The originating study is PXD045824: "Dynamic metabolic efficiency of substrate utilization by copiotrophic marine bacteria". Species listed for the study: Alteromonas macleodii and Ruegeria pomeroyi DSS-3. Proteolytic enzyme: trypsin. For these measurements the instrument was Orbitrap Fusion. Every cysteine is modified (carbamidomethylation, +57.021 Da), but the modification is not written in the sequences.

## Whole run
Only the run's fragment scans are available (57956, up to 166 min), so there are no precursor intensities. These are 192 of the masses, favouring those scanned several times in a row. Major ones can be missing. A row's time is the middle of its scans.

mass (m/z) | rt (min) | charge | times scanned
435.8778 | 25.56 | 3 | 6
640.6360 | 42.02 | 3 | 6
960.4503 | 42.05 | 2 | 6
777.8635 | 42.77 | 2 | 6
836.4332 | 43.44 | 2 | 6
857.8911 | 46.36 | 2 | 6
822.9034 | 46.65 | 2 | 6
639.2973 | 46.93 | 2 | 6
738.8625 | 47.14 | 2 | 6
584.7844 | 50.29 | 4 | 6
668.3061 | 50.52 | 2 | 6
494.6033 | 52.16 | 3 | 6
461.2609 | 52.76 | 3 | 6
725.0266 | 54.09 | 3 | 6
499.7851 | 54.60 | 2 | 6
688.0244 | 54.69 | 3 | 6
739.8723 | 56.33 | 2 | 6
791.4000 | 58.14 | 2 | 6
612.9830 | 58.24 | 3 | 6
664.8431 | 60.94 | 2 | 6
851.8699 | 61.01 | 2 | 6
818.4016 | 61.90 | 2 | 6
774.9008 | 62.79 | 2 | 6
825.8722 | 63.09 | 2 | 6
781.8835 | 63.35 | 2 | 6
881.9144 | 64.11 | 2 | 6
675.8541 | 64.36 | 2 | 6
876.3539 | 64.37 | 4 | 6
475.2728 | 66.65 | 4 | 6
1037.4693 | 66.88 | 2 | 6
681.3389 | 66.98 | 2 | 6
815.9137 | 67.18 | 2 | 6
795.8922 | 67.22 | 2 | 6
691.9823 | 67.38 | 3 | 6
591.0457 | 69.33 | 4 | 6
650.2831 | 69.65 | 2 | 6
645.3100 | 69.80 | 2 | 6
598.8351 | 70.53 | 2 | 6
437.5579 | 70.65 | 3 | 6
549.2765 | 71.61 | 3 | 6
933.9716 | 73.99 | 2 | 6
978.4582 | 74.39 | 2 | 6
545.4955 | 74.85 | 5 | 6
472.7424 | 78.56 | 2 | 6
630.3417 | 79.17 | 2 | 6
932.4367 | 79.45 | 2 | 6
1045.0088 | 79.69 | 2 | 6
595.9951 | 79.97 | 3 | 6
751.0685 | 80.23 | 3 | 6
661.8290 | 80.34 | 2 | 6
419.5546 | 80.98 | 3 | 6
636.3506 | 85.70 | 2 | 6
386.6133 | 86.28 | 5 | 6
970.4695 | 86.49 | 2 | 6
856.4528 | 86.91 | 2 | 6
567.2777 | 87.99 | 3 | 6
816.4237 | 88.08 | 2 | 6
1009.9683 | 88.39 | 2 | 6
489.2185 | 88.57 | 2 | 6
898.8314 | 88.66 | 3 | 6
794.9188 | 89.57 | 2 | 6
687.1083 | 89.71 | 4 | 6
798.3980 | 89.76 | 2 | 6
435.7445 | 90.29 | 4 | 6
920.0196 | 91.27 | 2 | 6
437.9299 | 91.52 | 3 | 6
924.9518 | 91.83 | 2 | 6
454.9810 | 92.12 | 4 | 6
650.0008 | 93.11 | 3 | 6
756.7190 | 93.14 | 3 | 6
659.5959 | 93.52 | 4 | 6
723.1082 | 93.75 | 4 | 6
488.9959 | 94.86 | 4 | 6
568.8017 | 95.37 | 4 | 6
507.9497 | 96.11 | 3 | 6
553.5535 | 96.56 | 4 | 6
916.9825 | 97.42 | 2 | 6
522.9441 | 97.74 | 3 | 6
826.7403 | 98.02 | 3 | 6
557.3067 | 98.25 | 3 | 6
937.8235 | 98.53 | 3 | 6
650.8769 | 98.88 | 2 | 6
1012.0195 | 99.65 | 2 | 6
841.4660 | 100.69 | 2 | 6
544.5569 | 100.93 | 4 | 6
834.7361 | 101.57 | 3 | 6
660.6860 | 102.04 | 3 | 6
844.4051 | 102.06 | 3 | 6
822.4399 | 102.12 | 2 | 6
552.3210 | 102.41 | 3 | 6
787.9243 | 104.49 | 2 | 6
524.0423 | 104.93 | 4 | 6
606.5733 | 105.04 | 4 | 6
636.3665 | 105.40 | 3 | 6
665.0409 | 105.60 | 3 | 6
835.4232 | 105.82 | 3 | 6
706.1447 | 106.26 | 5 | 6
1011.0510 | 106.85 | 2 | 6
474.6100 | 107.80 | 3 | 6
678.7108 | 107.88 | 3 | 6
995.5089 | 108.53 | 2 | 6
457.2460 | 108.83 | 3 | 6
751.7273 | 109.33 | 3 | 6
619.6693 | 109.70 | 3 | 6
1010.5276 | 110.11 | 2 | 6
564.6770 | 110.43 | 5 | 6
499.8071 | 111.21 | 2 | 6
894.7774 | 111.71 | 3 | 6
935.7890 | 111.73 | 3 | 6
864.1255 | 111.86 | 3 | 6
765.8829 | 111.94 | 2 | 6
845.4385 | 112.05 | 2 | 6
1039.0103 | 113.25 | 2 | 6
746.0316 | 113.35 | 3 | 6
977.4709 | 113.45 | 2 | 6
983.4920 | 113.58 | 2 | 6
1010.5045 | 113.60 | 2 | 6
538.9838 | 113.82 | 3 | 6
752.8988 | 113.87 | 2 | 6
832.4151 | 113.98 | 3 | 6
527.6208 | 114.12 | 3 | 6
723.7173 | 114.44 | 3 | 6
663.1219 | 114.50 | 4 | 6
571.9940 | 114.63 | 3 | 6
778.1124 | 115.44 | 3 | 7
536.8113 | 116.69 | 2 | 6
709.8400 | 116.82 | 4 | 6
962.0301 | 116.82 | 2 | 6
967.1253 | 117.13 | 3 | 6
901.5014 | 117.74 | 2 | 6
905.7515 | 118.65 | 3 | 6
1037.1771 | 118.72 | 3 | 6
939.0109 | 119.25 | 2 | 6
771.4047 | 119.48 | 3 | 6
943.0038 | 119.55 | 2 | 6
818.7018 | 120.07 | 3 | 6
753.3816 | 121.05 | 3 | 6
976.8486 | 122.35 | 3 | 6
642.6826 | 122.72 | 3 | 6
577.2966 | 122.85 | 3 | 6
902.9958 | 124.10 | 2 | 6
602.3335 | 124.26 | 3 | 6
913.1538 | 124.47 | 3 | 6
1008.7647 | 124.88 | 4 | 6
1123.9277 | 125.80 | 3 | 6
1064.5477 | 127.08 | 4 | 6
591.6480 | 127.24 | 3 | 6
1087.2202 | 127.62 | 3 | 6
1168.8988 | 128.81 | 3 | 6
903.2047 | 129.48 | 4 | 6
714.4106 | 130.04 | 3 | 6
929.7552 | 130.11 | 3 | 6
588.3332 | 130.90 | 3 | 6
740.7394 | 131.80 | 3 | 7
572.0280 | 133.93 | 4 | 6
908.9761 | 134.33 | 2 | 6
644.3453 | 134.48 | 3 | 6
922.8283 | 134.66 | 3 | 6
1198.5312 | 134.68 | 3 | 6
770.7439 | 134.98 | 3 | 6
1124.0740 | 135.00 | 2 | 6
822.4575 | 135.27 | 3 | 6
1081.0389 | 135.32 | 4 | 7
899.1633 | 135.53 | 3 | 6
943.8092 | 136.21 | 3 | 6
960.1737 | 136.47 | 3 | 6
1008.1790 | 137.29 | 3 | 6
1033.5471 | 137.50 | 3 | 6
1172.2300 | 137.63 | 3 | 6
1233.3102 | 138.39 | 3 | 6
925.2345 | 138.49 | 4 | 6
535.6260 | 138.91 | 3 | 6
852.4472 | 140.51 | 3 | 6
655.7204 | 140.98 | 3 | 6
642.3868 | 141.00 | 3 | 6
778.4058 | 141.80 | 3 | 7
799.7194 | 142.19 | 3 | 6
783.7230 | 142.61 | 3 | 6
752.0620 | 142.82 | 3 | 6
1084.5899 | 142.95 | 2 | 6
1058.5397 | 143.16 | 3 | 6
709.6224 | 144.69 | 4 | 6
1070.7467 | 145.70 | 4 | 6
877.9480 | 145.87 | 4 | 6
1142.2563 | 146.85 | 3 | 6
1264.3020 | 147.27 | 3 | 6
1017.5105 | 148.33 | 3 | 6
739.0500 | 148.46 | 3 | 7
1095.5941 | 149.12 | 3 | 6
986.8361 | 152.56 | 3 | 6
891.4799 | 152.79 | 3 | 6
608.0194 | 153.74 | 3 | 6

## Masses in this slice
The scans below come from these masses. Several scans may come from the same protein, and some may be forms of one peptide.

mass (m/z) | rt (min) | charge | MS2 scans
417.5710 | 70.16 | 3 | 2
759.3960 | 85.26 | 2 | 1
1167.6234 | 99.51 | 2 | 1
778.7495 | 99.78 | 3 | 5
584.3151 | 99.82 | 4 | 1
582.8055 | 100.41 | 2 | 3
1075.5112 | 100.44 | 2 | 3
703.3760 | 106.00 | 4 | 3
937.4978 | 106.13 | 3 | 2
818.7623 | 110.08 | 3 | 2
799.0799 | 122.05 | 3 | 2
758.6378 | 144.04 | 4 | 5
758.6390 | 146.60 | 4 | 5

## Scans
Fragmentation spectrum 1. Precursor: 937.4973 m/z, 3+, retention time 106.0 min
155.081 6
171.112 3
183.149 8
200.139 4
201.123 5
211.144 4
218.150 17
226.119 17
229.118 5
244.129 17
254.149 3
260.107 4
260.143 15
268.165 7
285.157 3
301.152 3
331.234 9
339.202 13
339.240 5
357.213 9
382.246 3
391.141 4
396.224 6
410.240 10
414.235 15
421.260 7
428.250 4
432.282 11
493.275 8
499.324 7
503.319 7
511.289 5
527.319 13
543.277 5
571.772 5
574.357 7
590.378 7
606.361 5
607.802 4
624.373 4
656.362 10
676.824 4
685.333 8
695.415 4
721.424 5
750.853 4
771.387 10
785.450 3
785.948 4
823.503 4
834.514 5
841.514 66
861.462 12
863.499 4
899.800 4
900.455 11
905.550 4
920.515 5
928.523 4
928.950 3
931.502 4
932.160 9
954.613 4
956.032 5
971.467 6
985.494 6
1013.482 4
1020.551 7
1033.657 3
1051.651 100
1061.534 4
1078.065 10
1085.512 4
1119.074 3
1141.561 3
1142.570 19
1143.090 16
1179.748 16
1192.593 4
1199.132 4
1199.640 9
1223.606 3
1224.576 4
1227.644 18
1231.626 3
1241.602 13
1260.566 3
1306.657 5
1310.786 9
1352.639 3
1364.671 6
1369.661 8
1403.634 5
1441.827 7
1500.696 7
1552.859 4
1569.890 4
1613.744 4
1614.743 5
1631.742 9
Top candidate: IDKGLEDEANGVQMMKPIPGLAATLAK, 0.99
Protein: fructose-bisphosphate aldolase (fda, Q5LS70)
Annotated peaks: [(155.08, "int(PG)"), (171.11, "int(GL)"), (183.15, "int(PI-CO)"), (200.14, "y2-H2O+"), (201.12, "a2+"), (211.14, "int(PI)"), (218.15, "y2+"), (229.12, "b2+"), (244.13, "int(DK)"), (260.11, "int(QM)"), (260.14, "int(MK)"), (268.17, "int(IPG)"), (285.16, "int(GVQ)"), (301.15, "int(DKG)"), (331.23, "y3+"), (339.20, "b3-H2O+"), (339.24, "int(KPI)"), (357.21, "b3+"), (396.22, "b4-H2O+"), (410.24, "int(PGLAA)"), (414.24, "b4+"), (421.26, "y9++"), (428.25, "int(KGLE)"), (432.28, "y4+"), (499.32, "a5+"), (503.32, "y5+"), (511.29, "int(PGLAAT)"), (527.32, "b5+"), (571.77, "b11++"), (574.36, "y6+"), (590.38, "y12++"), (656.36, "b6+"), (676.82, "b13-NH3++"), (685.33, "b13++"), (721.42, "y14++"), (750.85, "b14++"), (771.39, "b7+"), (785.45, "y15++"), (785.95, "y15++ isotope"), (823.50, "y9-H2O+"), (841.51, "y9+"), (861.46, "y25+++"), (863.50, "y17++"), (899.80, "y26+++"), (920.52, "y18++"), (928.95, "b17++"), (931.50, "prec-H2O+++"), (956.03, "y19++"), (971.47, "b9+"), (985.49, "b18++"), (1020.55, "y20++"), (1051.65, "y11+"), (1078.07, "y21++"), (1085.51, "b10+"), (1119.07, "b21++"), (1179.75, "y12+"), (1199.13, "y23++"), (1199.64, "y23++ isotope"), (1224.58, "b12-NH3+"), (1227.64, "y24++"), (1231.63, "b24-H2O++"), (1241.60, "b12+"), (1310.79, "y13+"), (1352.64, "b13-NH3+"), (1369.66, "b13+"), (1441.83, "y14+"), (1500.70, "b14+"), (1552.86, "y15-NH3+"), (1569.89, "y15+"), (1613.74, "b15-H2O+"), (1614.74, "b15-H2O+ isotope"), (1631.74, "b15+")]

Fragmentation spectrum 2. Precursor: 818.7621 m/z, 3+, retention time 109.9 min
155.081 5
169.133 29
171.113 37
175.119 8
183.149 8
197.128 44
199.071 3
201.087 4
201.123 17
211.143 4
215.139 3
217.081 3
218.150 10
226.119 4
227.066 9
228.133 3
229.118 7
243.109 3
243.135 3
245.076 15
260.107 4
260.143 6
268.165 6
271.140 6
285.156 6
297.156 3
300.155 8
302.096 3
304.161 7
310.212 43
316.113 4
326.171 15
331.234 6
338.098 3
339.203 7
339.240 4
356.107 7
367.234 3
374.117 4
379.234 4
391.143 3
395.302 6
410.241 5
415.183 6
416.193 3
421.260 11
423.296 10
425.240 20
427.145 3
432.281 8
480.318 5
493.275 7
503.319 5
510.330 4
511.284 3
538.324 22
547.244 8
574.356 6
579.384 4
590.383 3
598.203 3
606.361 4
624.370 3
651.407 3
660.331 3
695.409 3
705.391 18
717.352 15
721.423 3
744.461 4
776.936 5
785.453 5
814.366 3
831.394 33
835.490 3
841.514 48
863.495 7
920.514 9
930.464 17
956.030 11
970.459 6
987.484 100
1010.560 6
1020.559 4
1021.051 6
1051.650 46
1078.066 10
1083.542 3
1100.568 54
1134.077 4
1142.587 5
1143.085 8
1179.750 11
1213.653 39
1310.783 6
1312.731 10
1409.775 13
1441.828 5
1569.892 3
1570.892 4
Compared with scan 1, the neutral mass is about 356.21 Da lighter. Shared peaks include scan 1's y14++, y15+, y15++, y17++, y18++, y19++, y20++ and y21++. Moved by the same mass: that scan's b5+ to 171.11 (b2+ here), b6+ to 300.16 (b3+ here), b7+ to 415.18 (b4+ here).
Top candidate: GLEDEANGVQMMKPIPGLAATLAK, 0.99
Protein: fructose-bisphosphate aldolase (fda, Q5LS70)
Annotated peaks: [(171.11, "b2+"), (201.12, "y2-NH3+"), (218.15, "y2+"), (243.11, "int(ANG)"), (268.17, "int(IPG)"), (271.14, "int(NGV)"), (285.16, "int(GVQ)"), (300.16, "b3+"), (316.11, "int(DEA)"), (331.23, "y3+"), (339.20, "int(PGLA)"), (339.24, "int(KPI)"), (356.11, "int(EDE-H2O)"), (374.12, "int(EDE)"), (410.24, "int(PGLAA)"), (415.18, "b4+"), (416.19, "int(GVQM)"), (421.26, "y9++"), (432.28, "y4+"), (503.32, "y5+"), (511.28, "int(PGLAAT)"), (574.36, "y6+"), (721.42, "y14++"), (744.46, "y8+"), (776.94, "y15-NH3++"), (785.45, "y15++"), (841.51, "y9+"), (863.50, "y17++"), (920.51, "y18++"), (956.03, "y19++"), (1020.56, "y20++"), (1051.65, "y11+"), (1078.07, "y21++"), (1134.08, "y22-NH3++"), (1142.59, "y22++"), (1143.09, "y22++ isotope"), (1179.75, "y12+"), (1310.78, "y13+"), (1441.83, "y14+"), (1569.89, "y15+"), (1570.89, "y15+ isotope")]
Likely co-fragmented peptide: DIPVLLGVNGLNEER [z=2] - y1+ 175.12, b2+ 229.12, y2+ 304.16, b3+ 326.17, b4+ 425.24, b5+ 538.32, y4+ 547.24, b6+ 651.41, y5+ 660.33, y6+ 717.35, y7+ 831.39, y8+ 930.46, y9+ 987.48, y10+ 1100.57, y11+ 1213.65, y12+ 1312.73, y13+ 1409.78

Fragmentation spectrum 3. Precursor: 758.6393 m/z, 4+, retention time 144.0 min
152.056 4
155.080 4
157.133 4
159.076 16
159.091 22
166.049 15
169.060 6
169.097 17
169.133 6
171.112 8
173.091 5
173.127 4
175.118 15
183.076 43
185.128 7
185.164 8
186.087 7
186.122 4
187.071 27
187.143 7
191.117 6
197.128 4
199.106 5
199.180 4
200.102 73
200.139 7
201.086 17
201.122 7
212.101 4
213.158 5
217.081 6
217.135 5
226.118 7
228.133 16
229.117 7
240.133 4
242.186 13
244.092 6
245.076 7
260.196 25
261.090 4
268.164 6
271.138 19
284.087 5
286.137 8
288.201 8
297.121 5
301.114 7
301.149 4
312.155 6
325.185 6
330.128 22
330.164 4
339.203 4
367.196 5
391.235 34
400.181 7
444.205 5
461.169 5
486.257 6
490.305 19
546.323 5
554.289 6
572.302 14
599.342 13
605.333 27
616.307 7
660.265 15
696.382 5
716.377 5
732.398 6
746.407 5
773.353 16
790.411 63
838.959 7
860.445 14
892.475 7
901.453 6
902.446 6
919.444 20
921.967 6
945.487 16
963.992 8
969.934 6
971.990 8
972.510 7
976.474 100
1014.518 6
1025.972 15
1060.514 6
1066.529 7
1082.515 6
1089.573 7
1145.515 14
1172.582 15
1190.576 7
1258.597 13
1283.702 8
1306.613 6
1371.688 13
Top candidate: AQAEEMLKDEILKNLDTLGEGQDVMLK, 0.99
Protein: fructose-bisphosphate aldolase (fda, Q5LS70)
Annotated peaks: [(159.08, "int(GE-CO)"), (169.06, "int(GE-H2O)"), (171.11, "int(LG)"), (173.09, "int(AE-CO)"), (183.08, "b2-NH3+"), (186.09, "int(GQ)"), (187.07, "int(GE)"), (200.10, "b2+"), (200.14, "int(NL-CO)"), (201.09, "int(AE)"), (201.12, "int(LD-CO)"), (217.08, "int(DT)"), (228.13, "int(NL)"), (229.12, "int(LD)"), (242.19, "y2-H2O+"), (244.09, "int(QD)"), (245.08, "int(DE)"), (260.20, "y2+"), (261.09, "int(EM)"), (271.14, "b3+"), (301.11, "int(GQD)"), (312.16, "int(LDT-H2O)"), (330.13, "int(AEE)"), (330.16, "int(LDT)"), (367.20, "y6++"), (391.24, "y3+"), (400.18, "b4+"), (444.21, "int(NLDT)"), (461.17, "int(AEEM)"), (486.26, "int(LKDE)"), (490.31, "y4+"), (554.29, "y15+++"), (605.33, "y5+"), (660.27, "b6+"), (773.35, "b7+"), (790.41, "y7+"), (901.45, "b8+"), (919.44, "y8+"), (971.99, "b17++"), (976.47, "y9+"), (1089.57, "y10+"), (1145.52, "b10+"), (1172.58, "y11-H2O+"), (1258.60, "b11+"), (1371.69, "b12+")]

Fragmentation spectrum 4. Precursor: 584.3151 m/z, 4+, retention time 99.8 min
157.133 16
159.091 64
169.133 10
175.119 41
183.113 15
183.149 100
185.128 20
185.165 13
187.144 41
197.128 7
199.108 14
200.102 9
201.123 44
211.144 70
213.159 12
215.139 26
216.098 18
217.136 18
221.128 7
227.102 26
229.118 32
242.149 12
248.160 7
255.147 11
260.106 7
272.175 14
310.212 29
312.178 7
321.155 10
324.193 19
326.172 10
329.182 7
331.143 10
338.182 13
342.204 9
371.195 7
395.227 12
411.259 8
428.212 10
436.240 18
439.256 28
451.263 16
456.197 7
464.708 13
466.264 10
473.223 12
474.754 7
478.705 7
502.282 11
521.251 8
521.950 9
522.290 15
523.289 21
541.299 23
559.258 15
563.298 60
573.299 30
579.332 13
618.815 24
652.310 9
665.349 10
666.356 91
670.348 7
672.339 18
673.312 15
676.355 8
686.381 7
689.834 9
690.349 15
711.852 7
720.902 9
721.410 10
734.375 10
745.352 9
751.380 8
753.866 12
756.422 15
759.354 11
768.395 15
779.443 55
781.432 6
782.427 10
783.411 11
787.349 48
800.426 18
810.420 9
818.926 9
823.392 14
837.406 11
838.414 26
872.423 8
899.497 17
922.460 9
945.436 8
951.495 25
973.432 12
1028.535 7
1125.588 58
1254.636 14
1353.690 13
Top candidate: EVIAAGMVPIVEPEVNIHSTTK, 0.99
Protein: fructose-bisphosphate aldolase (fda, Q5LS70)
Annotated peaks: [(200.10, "int(AAG)"), (201.12, "a2+"), (229.12, "b2+"), (248.16, "y2+"), (260.11, "int(AGM)"), (310.21, "int(VPI)"), (324.19, "b3-H2O+"), (326.17, "int(VEP)"), (331.14, "int(AAGM)"), (338.18, "int(IHS)"), (342.20, "b3+"), (395.23, "b4-H2O+"), (436.24, "y4+"), (439.26, "int(PIVE)"), (466.26, "b5-H2O+"), (521.95, "y14+++"), (523.29, "b6-H2O+"), (541.30, "b6+"), (563.30, "y10++"), (573.30, "y5+"), (618.82, "y11-H2O++"), (665.35, "int(PIVEPE)"), (672.34, "b7+"), (686.38, "y6+"), (782.43, "y14++"), (800.43, "y7+"), (899.50, "y8+"), (1028.54, "y9+"), (1125.59, "y10+"), (1254.64, "y11+"), (1353.69, "y12+")]

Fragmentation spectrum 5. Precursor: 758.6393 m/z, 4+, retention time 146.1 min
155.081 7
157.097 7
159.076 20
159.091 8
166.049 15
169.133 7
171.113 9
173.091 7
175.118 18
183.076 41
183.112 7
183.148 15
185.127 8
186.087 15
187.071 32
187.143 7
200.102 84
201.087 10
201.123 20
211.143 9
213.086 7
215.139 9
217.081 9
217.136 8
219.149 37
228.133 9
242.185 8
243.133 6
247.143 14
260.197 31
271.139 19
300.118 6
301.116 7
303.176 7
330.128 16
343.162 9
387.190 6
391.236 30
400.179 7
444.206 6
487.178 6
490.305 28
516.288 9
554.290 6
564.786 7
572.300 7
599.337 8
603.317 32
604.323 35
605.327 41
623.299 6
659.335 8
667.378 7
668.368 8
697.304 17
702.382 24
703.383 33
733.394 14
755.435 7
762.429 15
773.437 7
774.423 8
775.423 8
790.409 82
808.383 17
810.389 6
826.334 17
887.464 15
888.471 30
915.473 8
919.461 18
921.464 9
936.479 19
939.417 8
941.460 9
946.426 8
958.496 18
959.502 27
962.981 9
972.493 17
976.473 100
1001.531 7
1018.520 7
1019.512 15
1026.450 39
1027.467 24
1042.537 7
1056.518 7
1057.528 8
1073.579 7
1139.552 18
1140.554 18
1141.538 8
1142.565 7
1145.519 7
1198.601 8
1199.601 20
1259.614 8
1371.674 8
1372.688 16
The same precursor as scan 3, but 2 min later. Shared peaks include that scan's y2+, y3+, y4+, y5+, y7+, y8+, y9+ and y15+++.
Top candidate: AQAEEMLKDEILKNLDTLGEGQDVMLK, 0.99
Protein: fructose-bisphosphate aldolase (fda, Q5LS70)
Annotated peaks: [(183.08, "b2-NH3+"), (200.10, "b2+"), (242.19, "y2-H2O+"), (260.20, "y2+"), (271.14, "b3+"), (330.13, "int(AEE)"), (343.16, "int(NLD)"), (387.19, "y7-NH3++"), (391.24, "y3+"), (400.18, "b4+"), (444.21, "int(NLDT)"), (490.31, "y4+"), (554.29, "y15+++"), (605.33, "y5+"), (733.39, "y6+"), (790.41, "y7+"), (887.46, "y16++"), (919.46, "y8+"), (921.46, "b16++"), (962.98, "b17-H2O++"), (976.47, "y9+"), (1019.51, "b18-H2O++"), (1057.53, "y19-NH3++"), (1145.52, "b10+"), (1371.67, "b12+"), (1372.69, "y24-NH3++")]

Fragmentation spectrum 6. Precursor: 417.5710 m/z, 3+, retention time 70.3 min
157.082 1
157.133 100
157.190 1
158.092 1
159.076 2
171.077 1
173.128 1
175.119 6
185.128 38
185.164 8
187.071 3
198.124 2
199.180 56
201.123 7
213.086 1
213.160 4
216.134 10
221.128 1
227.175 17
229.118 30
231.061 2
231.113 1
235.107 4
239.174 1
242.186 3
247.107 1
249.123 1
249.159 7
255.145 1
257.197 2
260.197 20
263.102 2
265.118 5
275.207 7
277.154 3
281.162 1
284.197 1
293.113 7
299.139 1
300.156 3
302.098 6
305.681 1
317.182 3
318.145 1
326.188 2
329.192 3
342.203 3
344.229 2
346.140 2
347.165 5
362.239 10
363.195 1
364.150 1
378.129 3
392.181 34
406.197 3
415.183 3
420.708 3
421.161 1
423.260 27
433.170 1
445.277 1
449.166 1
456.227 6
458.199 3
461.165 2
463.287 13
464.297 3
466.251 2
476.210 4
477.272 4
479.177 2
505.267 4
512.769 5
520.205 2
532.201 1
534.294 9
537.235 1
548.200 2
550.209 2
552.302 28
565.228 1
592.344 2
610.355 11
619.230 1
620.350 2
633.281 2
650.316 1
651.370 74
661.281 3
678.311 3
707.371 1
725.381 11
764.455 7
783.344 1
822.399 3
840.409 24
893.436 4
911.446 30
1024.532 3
Top candidate: IILADDFTSKK, 0.99
Protein: fructose-bisphosphate aldolase (fda, Q5LS70)
Annotated peaks: [(199.18, "a2+"), (227.18, "b2+"), (257.20, "y2-H2O+"), (275.21, "y2+"), (300.16, "int(LAD)"), (302.10, "int(ADD)"), (305.68, "y5++"), (317.18, "int(TSK)"), (344.23, "y3-H2O+"), (346.14, "int(DFT-H2O)"), (362.24, "y3+"), (363.20, "y6++"), (364.15, "int(DFT)"), (378.13, "int(DDF)"), (415.18, "int(LADD)"), (420.71, "y7++"), (445.28, "y4-H2O+"), (449.17, "int(ADDF)"), (456.23, "y8++"), (463.29, "y4+"), (479.18, "int(DDFT)"), (512.77, "y9++"), (592.34, "y5-H2O+"), (610.36, "y5+"), (707.37, "y6-H2O+"), (725.38, "y6+"), (822.40, "y7-H2O+"), (840.41, "y7+"), (893.44, "y8-H2O+"), (911.45, "y8+"), (1024.53, "y9+")]
Likely co-fragmented peptide: ALVEYLK [z=2] - b2+ 185.13, y2+ 260.20, b3+ 284.20, y3+ 423.26, y4+ 552.30, y5+ 651.37, y6+ 764.46

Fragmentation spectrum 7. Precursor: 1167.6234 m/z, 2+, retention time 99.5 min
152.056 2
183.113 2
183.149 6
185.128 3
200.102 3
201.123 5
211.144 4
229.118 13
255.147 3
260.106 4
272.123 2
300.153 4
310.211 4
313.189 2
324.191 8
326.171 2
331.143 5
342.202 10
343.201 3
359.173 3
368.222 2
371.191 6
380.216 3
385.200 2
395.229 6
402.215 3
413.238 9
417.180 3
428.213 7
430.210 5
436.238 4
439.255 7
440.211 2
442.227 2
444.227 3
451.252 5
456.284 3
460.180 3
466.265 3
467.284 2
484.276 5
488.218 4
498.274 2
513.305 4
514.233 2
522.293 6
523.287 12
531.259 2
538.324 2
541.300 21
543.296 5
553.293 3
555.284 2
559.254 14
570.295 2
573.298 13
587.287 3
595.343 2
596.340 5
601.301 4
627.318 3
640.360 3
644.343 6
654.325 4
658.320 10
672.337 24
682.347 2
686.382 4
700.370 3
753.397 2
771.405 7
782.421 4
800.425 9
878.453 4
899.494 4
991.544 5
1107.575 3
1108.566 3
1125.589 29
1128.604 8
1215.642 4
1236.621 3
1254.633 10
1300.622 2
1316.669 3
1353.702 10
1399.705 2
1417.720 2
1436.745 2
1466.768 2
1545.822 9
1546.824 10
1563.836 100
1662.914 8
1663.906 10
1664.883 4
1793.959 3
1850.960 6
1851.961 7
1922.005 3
Same neutral mass as scan 4, in a different charge state and at about the same time. The peaks in common include scan 4's y5+, y6+, y7+, y8+, y10+, y11+, y12+ and y14++.
Top candidate: EVIAAGMVPIVEPEVNIHSTTK, 0.99
Protein: fructose-bisphosphate aldolase (fda, Q5LS70)
Annotated peaks: [(183.15, "int(PI-CO)"), (185.13, "int(IA)"), (200.10, "int(AAG)"), (201.12, "a2+"), (211.14, "int(PI)"), (229.12, "b2+"), (260.11, "int(AGM)"), (310.21, "int(VPI)"), (313.19, "int(IAAG)"), (324.19, "b3-H2O+"), (326.17, "int(VEP)"), (331.14, "int(AAGM)"), (342.20, "b3+"), (359.17, "int(AGMV)"), (395.23, "b4-H2O+"), (413.24, "b4+"), (436.24, "y4+"), (439.26, "int(PIVE)"), (440.21, "int(PEVN)"), (456.28, "a5+"), (466.27, "b5-H2O+"), (484.28, "b5+"), (513.31, "a6+"), (523.29, "b6-H2O+"), (541.30, "b6+"), (553.29, "int(PEVNI)"), (555.28, "y5-H2O+"), (573.30, "y5+"), (644.34, "a7+"), (654.33, "b7-H2O+"), (672.34, "b7+"), (686.38, "y6+"), (753.40, "b8-H2O+"), (771.41, "b8+"), (782.42, "y14++"), (800.43, "y7+"), (899.49, "y8+"), (1107.58, "y10-H2O+"), (1108.57, "y10-NH3+"), (1125.59, "y10+"), (1236.62, "y11-H2O+"), (1254.63, "y11+"), (1353.70, "y12+"), (1545.82, "y14-H2O+"), (1546.82, "y14-H2O+ isotope"), (1563.84, "y14+"), (1662.91, "y15+"), (1663.91, "y15+ isotope"), (1793.96, "y16+"), (1850.96, "y17+"), (1851.96, "y17+ isotope"), (1922.01, "y18+")]

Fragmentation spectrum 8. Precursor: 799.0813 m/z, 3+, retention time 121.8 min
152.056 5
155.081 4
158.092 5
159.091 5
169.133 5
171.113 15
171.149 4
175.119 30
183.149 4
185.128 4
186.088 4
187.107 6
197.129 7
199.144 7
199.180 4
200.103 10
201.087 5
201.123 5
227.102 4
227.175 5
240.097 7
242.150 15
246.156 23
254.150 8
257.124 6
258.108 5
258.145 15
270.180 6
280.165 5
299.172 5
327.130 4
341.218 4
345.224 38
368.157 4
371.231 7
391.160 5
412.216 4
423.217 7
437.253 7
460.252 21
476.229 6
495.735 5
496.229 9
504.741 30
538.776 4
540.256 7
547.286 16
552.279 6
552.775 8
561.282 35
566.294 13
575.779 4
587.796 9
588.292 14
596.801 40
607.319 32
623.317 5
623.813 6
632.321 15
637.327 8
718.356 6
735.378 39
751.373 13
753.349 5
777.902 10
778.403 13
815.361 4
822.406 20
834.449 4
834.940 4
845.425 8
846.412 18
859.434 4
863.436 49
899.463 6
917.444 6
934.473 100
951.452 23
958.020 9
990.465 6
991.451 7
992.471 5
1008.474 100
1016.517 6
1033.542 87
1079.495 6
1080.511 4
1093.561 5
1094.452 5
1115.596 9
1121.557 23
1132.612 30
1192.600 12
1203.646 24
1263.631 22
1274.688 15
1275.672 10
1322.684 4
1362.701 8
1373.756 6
Top candidate: SVIHEANAEGIAAVVAQQFDVAR, 0.99
Protein: fructose-bisphosphate aldolase (fda, Q5LS70)
Annotated peaks: [(158.09, "y1-NH3+"), (171.11, "int(GI)"), (171.15, "int(VV-CO)"), (175.12, "y1+"), (185.13, "int(IA)"), (186.09, "int(AN)"), (187.11, "b2+"), (199.14, "int(VV)"), (200.10, "int(AQ)"), (201.09, "int(EA)"), (240.10, "int(AEG-H2O)"), (242.15, "int(GIA)"), (246.16, "y2+"), (257.12, "int(QQ)"), (258.11, "int(AEG)"), (270.18, "int(AVV)"), (299.17, "int(VAQ)"), (341.22, "int(AAVV)"), (345.22, "y3+"), (391.16, "int(QFD)"), (423.22, "y7-H2O++"), (437.25, "b4+"), (460.25, "y4+"), (476.23, "b9++"), (495.74, "b10-H2O++"), (496.23, "b10-NH3++"), (504.74, "b10++"), (552.28, "b11-H2O++"), (561.28, "b11++"), (566.29, "b5+"), (587.80, "b12-H2O++"), (588.29, "b12-NH3++"), (596.80, "b12++"), (607.32, "y5+"), (623.32, "b13-H2O++"), (623.81, "b13-H2O++ isotope"), (632.32, "b13++"), (637.33, "b6+"), (718.36, "y6-NH3+"), (735.38, "y6+"), (751.37, "b7+"), (822.41, "b8+"), (845.43, "y7-H2O+"), (846.41, "y7-NH3+"), (863.44, "y7+"), (917.44, "y8-NH3+"), (934.47, "y8+"), (951.45, "b9+"), (990.47, "b10-H2O+"), (991.45, "b10-NH3+"), (1008.47, "b10+"), (1016.52, "y9-NH3+"), (1033.54, "y9+"), (1093.56, "a11+"), (1121.56, "b11+"), (1132.61, "y10+"), (1192.60, "b12+"), (1203.65, "y11+"), (1263.63, "b13+"), (1274.69, "y12+"), (1362.70, "b14+")]

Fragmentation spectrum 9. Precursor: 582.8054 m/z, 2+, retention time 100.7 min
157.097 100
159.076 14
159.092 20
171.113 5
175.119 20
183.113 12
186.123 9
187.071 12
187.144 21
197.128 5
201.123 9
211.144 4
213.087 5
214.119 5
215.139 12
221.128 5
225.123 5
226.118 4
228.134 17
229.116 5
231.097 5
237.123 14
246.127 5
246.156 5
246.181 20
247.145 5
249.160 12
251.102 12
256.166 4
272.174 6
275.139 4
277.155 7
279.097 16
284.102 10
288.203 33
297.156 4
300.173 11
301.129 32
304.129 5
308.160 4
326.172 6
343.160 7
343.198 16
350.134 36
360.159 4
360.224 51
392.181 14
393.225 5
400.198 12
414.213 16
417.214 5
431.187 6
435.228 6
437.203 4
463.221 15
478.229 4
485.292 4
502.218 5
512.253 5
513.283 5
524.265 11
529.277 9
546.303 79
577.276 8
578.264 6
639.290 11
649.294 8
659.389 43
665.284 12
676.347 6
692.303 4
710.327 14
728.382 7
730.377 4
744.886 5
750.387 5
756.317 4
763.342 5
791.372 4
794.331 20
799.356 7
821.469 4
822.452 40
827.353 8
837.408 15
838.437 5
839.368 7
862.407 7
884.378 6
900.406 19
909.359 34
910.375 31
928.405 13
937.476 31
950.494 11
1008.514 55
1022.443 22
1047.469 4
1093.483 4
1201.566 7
Top candidate: GVADYLWNVK, 0.99
Protein: fructose-bisphosphate aldolase (fda, Q5LS70)
Annotated peaks: [(157.10, "b2+"), (159.09, "imm. W"), (228.13, "b3+"), (246.18, "y2+"), (343.16, "b4+"), (343.20, "y3-NH3+"), (350.13, "int(ADY)"), (360.22, "y3+"), (392.18, "int(DYL)"), (400.20, "int(WNV)"), (414.21, "int(LWN)"), (463.22, "int(ADYL)"), (513.28, "int(LWNV)"), (529.28, "y4-NH3+"), (546.30, "y4+"), (577.28, "int(YLWN)"), (578.26, "int(DYLW)"), (659.39, "y5+"), (822.45, "y6+"), (937.48, "y7+"), (1008.51, "y8+")]

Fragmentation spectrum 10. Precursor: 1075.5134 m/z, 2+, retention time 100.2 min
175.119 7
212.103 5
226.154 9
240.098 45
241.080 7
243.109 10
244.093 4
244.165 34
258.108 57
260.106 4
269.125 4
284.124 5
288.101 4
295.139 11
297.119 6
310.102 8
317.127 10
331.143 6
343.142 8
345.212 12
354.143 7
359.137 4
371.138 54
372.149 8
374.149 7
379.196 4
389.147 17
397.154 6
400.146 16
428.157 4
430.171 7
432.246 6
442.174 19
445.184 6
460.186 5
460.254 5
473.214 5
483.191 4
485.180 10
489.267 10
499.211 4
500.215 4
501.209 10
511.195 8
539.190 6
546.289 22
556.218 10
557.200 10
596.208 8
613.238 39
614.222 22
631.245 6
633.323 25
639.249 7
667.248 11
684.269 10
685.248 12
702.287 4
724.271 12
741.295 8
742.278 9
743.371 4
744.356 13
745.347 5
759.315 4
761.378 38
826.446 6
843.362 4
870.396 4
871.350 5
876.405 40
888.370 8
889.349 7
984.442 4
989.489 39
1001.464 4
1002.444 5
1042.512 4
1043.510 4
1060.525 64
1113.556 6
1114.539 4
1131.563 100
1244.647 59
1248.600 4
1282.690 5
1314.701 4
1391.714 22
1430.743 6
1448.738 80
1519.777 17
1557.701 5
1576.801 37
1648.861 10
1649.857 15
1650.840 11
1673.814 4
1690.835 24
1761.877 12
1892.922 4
Top candidate: EQMANGAGFIAALDQSGGSTPK, 0.99
Protein: fructose-bisphosphate aldolase (fda, Q5LS70)
Annotated peaks: [(226.15, "y2-H2O+"), (240.10, "b2-H2O+"), (241.08, "b2-NH3+"), (243.11, "int(ANG)"), (244.09, "int(DQ)"), (244.17, "y2+"), (258.11, "b2+"), (260.11, "int(QM)"), (317.13, "int(MAN)"), (331.14, "int(QMA)"), (345.21, "y3+"), (371.14, "b3-H2O+"), (374.15, "int(MANG)"), (389.15, "b3+"), (432.25, "y4+"), (442.17, "b4-H2O+"), (445.18, "int(QMAN)"), (460.19, "b4+"), (489.27, "y5+"), (546.29, "y6+"), (556.22, "b5-H2O+"), (557.20, "b5-NH3+"), (613.24, "b6-H2O+"), (614.22, "b6-NH3+"), (631.25, "b6+"), (633.32, "y7+"), (702.29, "b7+"), (741.30, "b8-H2O+"), (742.28, "b8-NH3+"), (743.37, "y8-H2O+"), (744.36, "y8-NH3+"), (759.32, "b8+"), (761.38, "y8+"), (876.41, "y9+"), (888.37, "b9-H2O+"), (889.35, "b9-NH3+"), (989.49, "y10+"), (1042.51, "y11-H2O+"), (1043.51, "y11-H2O+ isotope"), (1060.53, "y11+"), (1113.56, "y12-H2O+"), (1114.54, "y12-NH3+"), (1131.56, "y12+"), (1244.65, "y13+"), (1391.71, "y14+"), (1448.74, "y15+"), (1519.78, "y16+"), (1576.80, "y17+"), (1673.81, "y18-NH3+"), (1690.84, "y18+"), (1761.88, "y19+"), (1892.92, "y20+")]

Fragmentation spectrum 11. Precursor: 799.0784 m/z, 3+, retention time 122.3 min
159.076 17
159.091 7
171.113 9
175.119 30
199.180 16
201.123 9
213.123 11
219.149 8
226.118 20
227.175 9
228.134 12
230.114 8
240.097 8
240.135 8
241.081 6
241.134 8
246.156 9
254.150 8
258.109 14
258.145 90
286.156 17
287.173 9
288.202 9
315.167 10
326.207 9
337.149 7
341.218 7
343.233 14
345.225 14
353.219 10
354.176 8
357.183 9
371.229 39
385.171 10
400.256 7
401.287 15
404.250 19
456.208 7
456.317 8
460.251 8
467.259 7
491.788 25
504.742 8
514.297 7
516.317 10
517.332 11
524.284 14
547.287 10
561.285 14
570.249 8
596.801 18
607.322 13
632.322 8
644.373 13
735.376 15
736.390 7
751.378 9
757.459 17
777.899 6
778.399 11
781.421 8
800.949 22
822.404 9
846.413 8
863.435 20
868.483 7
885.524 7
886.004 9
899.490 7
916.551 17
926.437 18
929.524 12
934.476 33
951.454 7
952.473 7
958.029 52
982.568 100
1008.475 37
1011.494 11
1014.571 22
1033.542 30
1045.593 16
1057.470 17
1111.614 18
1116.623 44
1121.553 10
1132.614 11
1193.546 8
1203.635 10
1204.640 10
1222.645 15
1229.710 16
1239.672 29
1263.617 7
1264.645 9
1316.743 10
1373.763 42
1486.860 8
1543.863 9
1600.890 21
Same precursor as scan 8 and at about the same time. The peaks in common include that scan's y4+, y5+, y6+, y7+, y8+, y9+, y10+ and y11+.
Top candidate: SVIHEANAEGIAAVVAQQFDVAR, 0.90
Protein: fructose-bisphosphate aldolase (fda, Q5LS70)
Annotated peaks: [(175.12, "y1+"), (240.10, "int(AEG-H2O)"), (246.16, "y2+"), (258.11, "int(AEG)"), (341.22, "int(AAVV)"), (345.23, "y3+"), (460.25, "y4+"), (504.74, "b10++"), (561.29, "b11++"), (596.80, "b12++"), (607.32, "y5+"), (632.32, "b13++"), (735.38, "y6+"), (751.38, "b7+"), (822.40, "b8+"), (846.41, "y7-NH3+"), (863.44, "y7+"), (934.48, "y8+"), (951.45, "b9+"), (1008.48, "b10+"), (1033.54, "y9+"), (1121.55, "b11+"), (1132.61, "y10+"), (1203.64, "y11+"), (1204.64, "y11+ isotope"), (1263.62, "b13+")]

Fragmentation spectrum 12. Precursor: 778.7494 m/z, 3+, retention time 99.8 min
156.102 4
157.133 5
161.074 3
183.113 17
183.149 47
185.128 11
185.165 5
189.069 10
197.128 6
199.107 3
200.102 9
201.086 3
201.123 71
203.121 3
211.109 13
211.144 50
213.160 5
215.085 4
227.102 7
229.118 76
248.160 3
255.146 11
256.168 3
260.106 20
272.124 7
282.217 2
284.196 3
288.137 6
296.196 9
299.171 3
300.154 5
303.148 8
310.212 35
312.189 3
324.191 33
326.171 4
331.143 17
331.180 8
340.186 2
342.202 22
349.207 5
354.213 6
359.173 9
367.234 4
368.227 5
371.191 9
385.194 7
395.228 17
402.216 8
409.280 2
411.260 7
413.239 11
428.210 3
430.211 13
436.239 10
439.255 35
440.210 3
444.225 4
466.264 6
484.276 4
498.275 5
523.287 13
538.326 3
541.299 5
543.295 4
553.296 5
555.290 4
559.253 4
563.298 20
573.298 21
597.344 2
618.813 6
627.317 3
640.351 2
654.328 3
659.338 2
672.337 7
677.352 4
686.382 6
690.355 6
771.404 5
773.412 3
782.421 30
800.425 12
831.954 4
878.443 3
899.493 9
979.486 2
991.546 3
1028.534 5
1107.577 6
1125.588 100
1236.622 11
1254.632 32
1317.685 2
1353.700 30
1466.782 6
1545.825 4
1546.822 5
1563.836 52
The same neutral mass as scan 4, at another charge and at about the same time. Shared peaks include scan 4's y7+, y8+, y9+, y10+, y10++, y11+, y12+ and y14++.
Top candidate: EVIAAGMVPIVEPEVNIHSTTK, 0.99
Protein: fructose-bisphosphate aldolase (fda, Q5LS70)
Annotated peaks: [(157.13, "int(IA-CO)"), (161.07, "int(GM-CO)"), (183.15, "int(PI-CO)"), (185.13, "int(IA)"), (185.17, "int(VI-CO)"), (189.07, "int(GM)"), (197.13, "int(VP)"), (199.11, "int(EP-CO)"), (200.10, "int(AAG)"), (201.12, "a2+"), (211.11, "b2-H2O+"), (211.14, "int(PI)"), (213.16, "int(VI)"), (227.10, "int(EP)"), (229.12, "b2+"), (248.16, "y2+"), (256.17, "int(IAA)"), (260.11, "int(AGM)"), (284.20, "int(VIA)"), (288.14, "int(GMV)"), (310.21, "int(VPI)"), (324.19, "b3-H2O+"), (326.17, "int(VEP)"), (331.14, "int(AAGM)"), (342.20, "b3+"), (349.21, "y3+"), (359.17, "int(AGMV)"), (395.23, "b4-H2O+"), (409.28, "int(VPIV)"), (413.24, "b4+"), (436.24, "y4+"), (439.26, "int(PIVE)"), (440.21, "int(PEVN)"), (466.26, "b5-H2O+"), (484.28, "b5+"), (523.29, "b6-H2O+"), (541.30, "b6+"), (553.30, "int(PEVNI)"), (555.29, "y5-H2O+"), (563.30, "y10++"), (573.30, "y5+"), (618.81, "y11-H2O++"), (654.33, "b7-H2O+"), (672.34, "b7+"), (677.35, "y12++"), (686.38, "y6+"), (690.36, "int(PEVNIH)"), (771.40, "b8+"), (773.41, "y14-H2O++"), (782.42, "y14++"), (800.43, "y7+"), (831.95, "y15++"), (899.49, "y8+"), (1028.53, "y9+"), (1107.58, "y10-H2O+"), (1125.59, "y10+"), (1236.62, "y11-H2O+"), (1254.63, "y11+"), (1353.70, "y12+"), (1466.78, "y13+"), (1545.83, "y14-H2O+"), (1546.82, "y14-H2O+ isotope"), (1563.84, "y14+")]

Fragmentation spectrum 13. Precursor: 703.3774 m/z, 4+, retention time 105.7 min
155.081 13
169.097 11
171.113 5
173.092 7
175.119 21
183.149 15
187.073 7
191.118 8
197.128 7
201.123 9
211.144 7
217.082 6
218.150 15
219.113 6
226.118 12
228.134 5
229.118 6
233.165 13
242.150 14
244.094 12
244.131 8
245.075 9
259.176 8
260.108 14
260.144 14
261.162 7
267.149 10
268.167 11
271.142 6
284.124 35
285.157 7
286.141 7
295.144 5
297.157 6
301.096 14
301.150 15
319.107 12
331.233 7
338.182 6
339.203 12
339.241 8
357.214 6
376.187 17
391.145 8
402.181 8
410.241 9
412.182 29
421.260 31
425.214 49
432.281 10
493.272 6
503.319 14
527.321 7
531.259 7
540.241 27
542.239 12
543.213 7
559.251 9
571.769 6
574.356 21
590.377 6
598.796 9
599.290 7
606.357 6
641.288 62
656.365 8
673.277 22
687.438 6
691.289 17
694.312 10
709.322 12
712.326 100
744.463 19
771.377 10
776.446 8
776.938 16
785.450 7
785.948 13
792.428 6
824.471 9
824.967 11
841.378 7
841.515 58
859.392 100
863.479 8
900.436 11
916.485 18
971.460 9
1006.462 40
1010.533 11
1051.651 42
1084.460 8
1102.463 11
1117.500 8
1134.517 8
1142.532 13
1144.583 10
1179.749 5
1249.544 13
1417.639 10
Same neutral mass as scan 1, in a different charge state and at about the same time. The peaks in common include scan 1's y6+, y9+, y9++, y11+, y12+, y12++, y15++ and y17++.
Top candidate: IDKGLEDEANGVQMMKPIPGLAATLAK, 0.99
Protein: fructose-bisphosphate aldolase (fda, Q5LS70)
Annotated peaks: [(201.12, "a2+"), (218.15, "y2+"), (226.12, "int(AAT-H2O)"), (229.12, "b2+"), (244.13, "int(AAT)"), (268.17, "int(IPG)"), (271.14, "int(NGV)"), (285.16, "int(GVQ)"), (301.15, "int(DKG)"), (331.23, "y3+"), (339.20, "b3-H2O+"), (339.24, "int(KPI)"), (357.21, "b3+"), (391.15, "int(QMM)"), (410.24, "int(PGLAA)"), (421.26, "y9++"), (432.28, "y4+"), (503.32, "y5+"), (527.32, "b5+"), (571.77, "b11++"), (574.36, "y6+"), (590.38, "y12++"), (656.37, "b6+"), (687.44, "y7+"), (744.46, "y8+"), (771.38, "b7+"), (776.45, "y15-H2O++"), (776.94, "y15-NH3++"), (785.45, "y15++"), (785.95, "y15++ isotope"), (841.52, "y9+"), (863.48, "y17++"), (900.44, "b8+"), (971.46, "b9+"), (1051.65, "y11+"), (1142.53, "b11+"), (1179.75, "y12+")]
Likely co-fragmented peptide: GALCGTMPADQFFATDSYR [z=3] - y1+ 175.12, b3+ 242.15, y2+ 338.18, b4+ 402.18, y3+ 425.21, y4+ 540.24, y5+ 641.29, b7+ 691.29, y6+ 712.33, y7+ 859.39, y8+ 1006.46, b11+ 1102.46, y9+ 1134.52, y10+ 1249.54, y12+ 1417.64

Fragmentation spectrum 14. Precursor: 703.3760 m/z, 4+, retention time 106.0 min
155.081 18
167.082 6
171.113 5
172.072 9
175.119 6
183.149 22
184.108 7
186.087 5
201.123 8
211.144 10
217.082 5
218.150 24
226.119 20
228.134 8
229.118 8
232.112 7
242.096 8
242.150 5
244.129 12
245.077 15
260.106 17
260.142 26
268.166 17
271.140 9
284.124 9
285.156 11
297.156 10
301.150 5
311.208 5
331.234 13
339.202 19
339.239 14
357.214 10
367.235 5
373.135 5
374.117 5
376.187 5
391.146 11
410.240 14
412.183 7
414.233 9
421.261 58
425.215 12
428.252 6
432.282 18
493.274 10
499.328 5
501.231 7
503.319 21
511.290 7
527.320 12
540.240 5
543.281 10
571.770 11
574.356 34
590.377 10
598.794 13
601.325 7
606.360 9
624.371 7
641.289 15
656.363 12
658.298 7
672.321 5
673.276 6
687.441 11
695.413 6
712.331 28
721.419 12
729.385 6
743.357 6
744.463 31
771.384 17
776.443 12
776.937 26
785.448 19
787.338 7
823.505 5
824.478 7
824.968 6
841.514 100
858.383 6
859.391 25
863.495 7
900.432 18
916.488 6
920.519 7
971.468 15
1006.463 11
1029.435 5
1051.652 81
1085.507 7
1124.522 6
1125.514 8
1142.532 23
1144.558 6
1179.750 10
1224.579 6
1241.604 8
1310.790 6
The same neutral mass as scan 1, at another charge and at about the same time. Shared peaks include that scan's y11+, y12+, y12++, y13+, y14++, y15++, y17++ and y18++.
Top candidate: IDKGLEDEANGVQMMKPIPGLAATLAK, 0.99
Protein: fructose-bisphosphate aldolase (fda, Q5LS70)
Annotated peaks: [(155.08, "int(PG)"), (171.11, "int(GL)"), (172.07, "int(NG)"), (183.15, "int(PI-CO)"), (186.09, "int(AN)"), (201.12, "a2+"), (211.14, "int(PI)"), (217.08, "int(ED-CO)"), (218.15, "y2+"), (228.13, "int(VQ)"), (229.12, "b2+"), (232.11, "int(QM-CO)"), (244.13, "int(DK)"), (245.08, "int(ED)"), (260.11, "int(QM)"), (260.14, "int(MK)"), (268.17, "int(IPG)"), (271.14, "int(NGV)"), (285.16, "int(GVQ)"), (301.15, "int(DKG)"), (331.23, "y3+"), (339.20, "b3-H2O+"), (339.24, "int(KPI)"), (357.21, "b3+"), (374.12, "int(EDE)"), (391.15, "int(QMM)"), (410.24, "int(PGLAA)"), (414.23, "b4+"), (421.26, "y9++"), (428.25, "int(KGLE)"), (432.28, "y4+"), (499.33, "a5+"), (503.32, "y5+"), (511.29, "int(PGLAAT)"), (527.32, "b5+"), (571.77, "b11++"), (574.36, "y6+"), (590.38, "y12++"), (656.36, "b6+"), (687.44, "y7+"), (721.42, "y14++"), (744.46, "y8+"), (771.38, "b7+"), (776.44, "y15-H2O++"), (776.94, "y15-NH3++"), (785.45, "y15++"), (823.51, "y9-H2O+"), (841.51, "y9+"), (863.50, "y17++"), (900.43, "b8+"), (920.52, "y18++"), (971.47, "b9+"), (1051.65, "y11+"), (1085.51, "b10+"), (1124.52, "b11-H2O+"), (1125.51, "b11-NH3+"), (1142.53, "b11+"), (1179.75, "y12+"), (1224.58, "b12-NH3+"), (1241.60, "b12+"), (1310.79, "y13+")]
Likely co-fragmented peptide: GALCGTMPADQFFATDSYR [z=3] - y1+ 175.12, b3+ 242.15, y3+ 425.22, y4+ 540.24, y5+ 641.29, y6+ 712.33, y7+ 859.39, y8+ 1006.46

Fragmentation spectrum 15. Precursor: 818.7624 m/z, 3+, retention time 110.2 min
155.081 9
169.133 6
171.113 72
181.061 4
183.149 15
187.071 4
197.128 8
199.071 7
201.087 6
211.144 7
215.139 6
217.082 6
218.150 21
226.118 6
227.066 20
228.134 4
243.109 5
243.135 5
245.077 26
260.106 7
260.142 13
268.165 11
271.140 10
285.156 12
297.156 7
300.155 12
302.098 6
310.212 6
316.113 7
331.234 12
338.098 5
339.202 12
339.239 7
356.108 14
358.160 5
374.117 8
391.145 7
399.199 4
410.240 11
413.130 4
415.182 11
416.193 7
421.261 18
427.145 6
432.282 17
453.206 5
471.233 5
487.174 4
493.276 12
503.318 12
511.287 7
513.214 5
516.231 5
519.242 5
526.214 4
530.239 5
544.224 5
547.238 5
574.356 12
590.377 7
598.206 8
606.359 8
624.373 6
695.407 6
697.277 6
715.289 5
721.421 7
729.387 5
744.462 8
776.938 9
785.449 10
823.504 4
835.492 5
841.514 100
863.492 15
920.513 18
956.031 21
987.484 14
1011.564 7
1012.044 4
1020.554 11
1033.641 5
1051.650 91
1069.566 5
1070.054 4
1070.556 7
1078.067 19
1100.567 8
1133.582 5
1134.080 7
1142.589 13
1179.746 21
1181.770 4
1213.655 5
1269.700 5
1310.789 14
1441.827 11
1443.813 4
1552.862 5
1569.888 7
Same precursor as scan 2 and at about the same time. Shared peaks include that scan's y15+, y15++, y17++, y18++, y19++, y20++, y21++ and y22++.
Top candidate: GLEDEANGVQMMKPIPGLAATLAK, 0.99
Protein: fructose-bisphosphate aldolase (fda, Q5LS70)
Annotated peaks: [(155.08, "int(PG)"), (171.11, "b2+"), (183.15, "int(PI-CO)"), (197.13, "int(TL-H2O)"), (201.09, "int(EA)"), (211.14, "int(PI)"), (215.14, "int(TL)"), (217.08, "int(ED-CO)"), (218.15, "y2+"), (227.07, "int(ED-H2O)"), (228.13, "int(VQ)"), (243.11, "int(ANG)"), (243.14, "int(LE)"), (245.08, "int(ED)"), (260.11, "int(QM)"), (260.14, "int(MK)"), (268.17, "int(IPG)"), (271.14, "int(NGV)"), (285.16, "int(GVQ)"), (300.16, "b3+"), (316.11, "int(DEA)"), (331.23, "y3+"), (339.20, "int(PGLA)"), (339.24, "int(KPI)"), (356.11, "int(EDE-H2O)"), (358.16, "int(LED)"), (374.12, "int(EDE)"), (391.15, "int(QMM)"), (399.20, "int(NGVQ)"), (410.24, "int(PGLAA)"), (415.18, "b4+"), (416.19, "int(GVQM)"), (421.26, "y9++"), (432.28, "y4+"), (503.32, "y5+"), (511.29, "int(PGLAAT)"), (516.23, "a5+"), (519.24, "int(QMMK)"), (526.21, "b5-H2O+"), (544.22, "b5+"), (574.36, "y6+"), (590.38, "y12++"), (721.42, "y14++"), (744.46, "y8+"), (776.94, "y15-NH3++"), (785.45, "y15++"), (823.50, "y9-H2O+"), (841.51, "y9+"), (863.49, "y17++"), (920.51, "y18++"), (956.03, "y19++"), (1012.04, "y20-NH3++"), (1020.55, "y20++"), (1033.64, "y11-H2O+"), (1051.65, "y11+"), (1078.07, "y21++"), (1133.58, "y22-H2O++"), (1134.08, "y22-NH3++"), (1142.59, "y22++"), (1179.75, "y12+"), (1310.79, "y13+"), (1441.83, "y14+"), (1552.86, "y15-NH3+"), (1569.89, "y15+")]

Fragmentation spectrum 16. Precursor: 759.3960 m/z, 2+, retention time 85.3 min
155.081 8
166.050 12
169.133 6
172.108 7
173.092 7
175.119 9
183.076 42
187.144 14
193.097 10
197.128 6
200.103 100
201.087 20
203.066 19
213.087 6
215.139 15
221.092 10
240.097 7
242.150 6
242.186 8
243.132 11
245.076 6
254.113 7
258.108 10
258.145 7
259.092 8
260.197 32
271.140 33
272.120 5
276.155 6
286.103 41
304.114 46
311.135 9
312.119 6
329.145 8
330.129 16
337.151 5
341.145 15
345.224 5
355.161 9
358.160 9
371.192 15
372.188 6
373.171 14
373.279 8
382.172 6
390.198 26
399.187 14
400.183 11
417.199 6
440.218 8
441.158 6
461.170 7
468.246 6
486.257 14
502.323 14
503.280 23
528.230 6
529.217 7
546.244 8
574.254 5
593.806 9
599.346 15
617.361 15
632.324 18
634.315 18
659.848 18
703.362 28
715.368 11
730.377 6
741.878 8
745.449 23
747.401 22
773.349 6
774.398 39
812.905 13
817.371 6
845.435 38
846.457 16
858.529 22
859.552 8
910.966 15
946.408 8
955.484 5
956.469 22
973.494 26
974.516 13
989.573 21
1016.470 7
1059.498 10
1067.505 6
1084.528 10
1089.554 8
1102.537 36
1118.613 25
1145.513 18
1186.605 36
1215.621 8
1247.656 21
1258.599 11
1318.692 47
Relative to scan 3, the neutral mass is about 1513.75 Da lighter. Shared peaks include that scan's b2+, b3+, b4+, b7+, b10+, b11+ and y2+.
Top candidate: AQAEEMLKDEILK, 0.99
Protein: fructose-bisphosphate aldolase (fda, Q5LS70)
Annotated peaks: [(172.11, "a2+"), (183.08, "b2-NH3+"), (200.10, "b2+"), (242.19, "y2-H2O+"), (254.11, "b3-NH3+"), (260.20, "y2+"), (271.14, "b3+"), (311.14, "int(QAE-H2O)"), (312.12, "int(AEE-H2O)"), (329.15, "int(QAE)"), (330.13, "int(AEE)"), (355.16, "int(KDE-H2O)"), (358.16, "int(DEI)"), (372.19, "a4+"), (373.17, "int(KDE)"), (373.28, "y3+"), (382.17, "b4-H2O+"), (400.18, "b4+"), (461.17, "int(AEEM)"), (486.26, "int(LKDE)"), (502.32, "y4+"), (659.85, "y11++"), (715.37, "y12-NH3++"), (745.45, "y6+"), (773.35, "b7+"), (858.53, "y7+"), (989.57, "y8+"), (1016.47, "b9+"), (1118.61, "y9+"), (1145.51, "b10+"), (1247.66, "y10+"), (1258.60, "b11+"), (1318.69, "y11+")]

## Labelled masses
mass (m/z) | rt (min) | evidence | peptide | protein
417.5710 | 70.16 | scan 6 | IILADDFTSKK | fda
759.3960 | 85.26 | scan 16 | AQAEEMLKDEILK | fda
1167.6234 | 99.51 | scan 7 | EVIAAGMVPIVEPEVNIHSTTK | fda
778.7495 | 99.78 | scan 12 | EVIAAGMVPIVEPEVNIHSTTK | fda
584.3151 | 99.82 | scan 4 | EVIAAGMVPIVEPEVNIHSTTK | fda
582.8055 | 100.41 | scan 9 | GVADYLWNVK | fda
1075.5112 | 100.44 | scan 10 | EQMANGAGFIAALDQSGGSTPK | fda
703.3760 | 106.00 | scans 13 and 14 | IDKGLEDEANGVQMMKPIPGLAATLAK | fda
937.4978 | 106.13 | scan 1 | IDKGLEDEANGVQMMKPIPGLAATLAK | fda
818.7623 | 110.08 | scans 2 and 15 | GLEDEANGVQMMKPIPGLAATLAK | fda
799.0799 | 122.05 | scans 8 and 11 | SVIHEANAEGIAAVVAQQFDVAR | fda
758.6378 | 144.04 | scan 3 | AQAEEMLKDEILKNLDTLGEGQDVMLK | fda
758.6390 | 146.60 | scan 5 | AQAEEMLKDEILKNLDTLGEGQDVMLK | fda

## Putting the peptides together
- Scans 1, 2, 3, 4, 5, 6, 7, 8, 9, 10, 11, 12, 13, 14, 15 and 16: 9 peptides of fructose-bisphosphate aldolase (fda, Q5LS70). These scans cover residues 8-29, 58-68, 87-96, 104-130 and 141-212 of its 293 residues.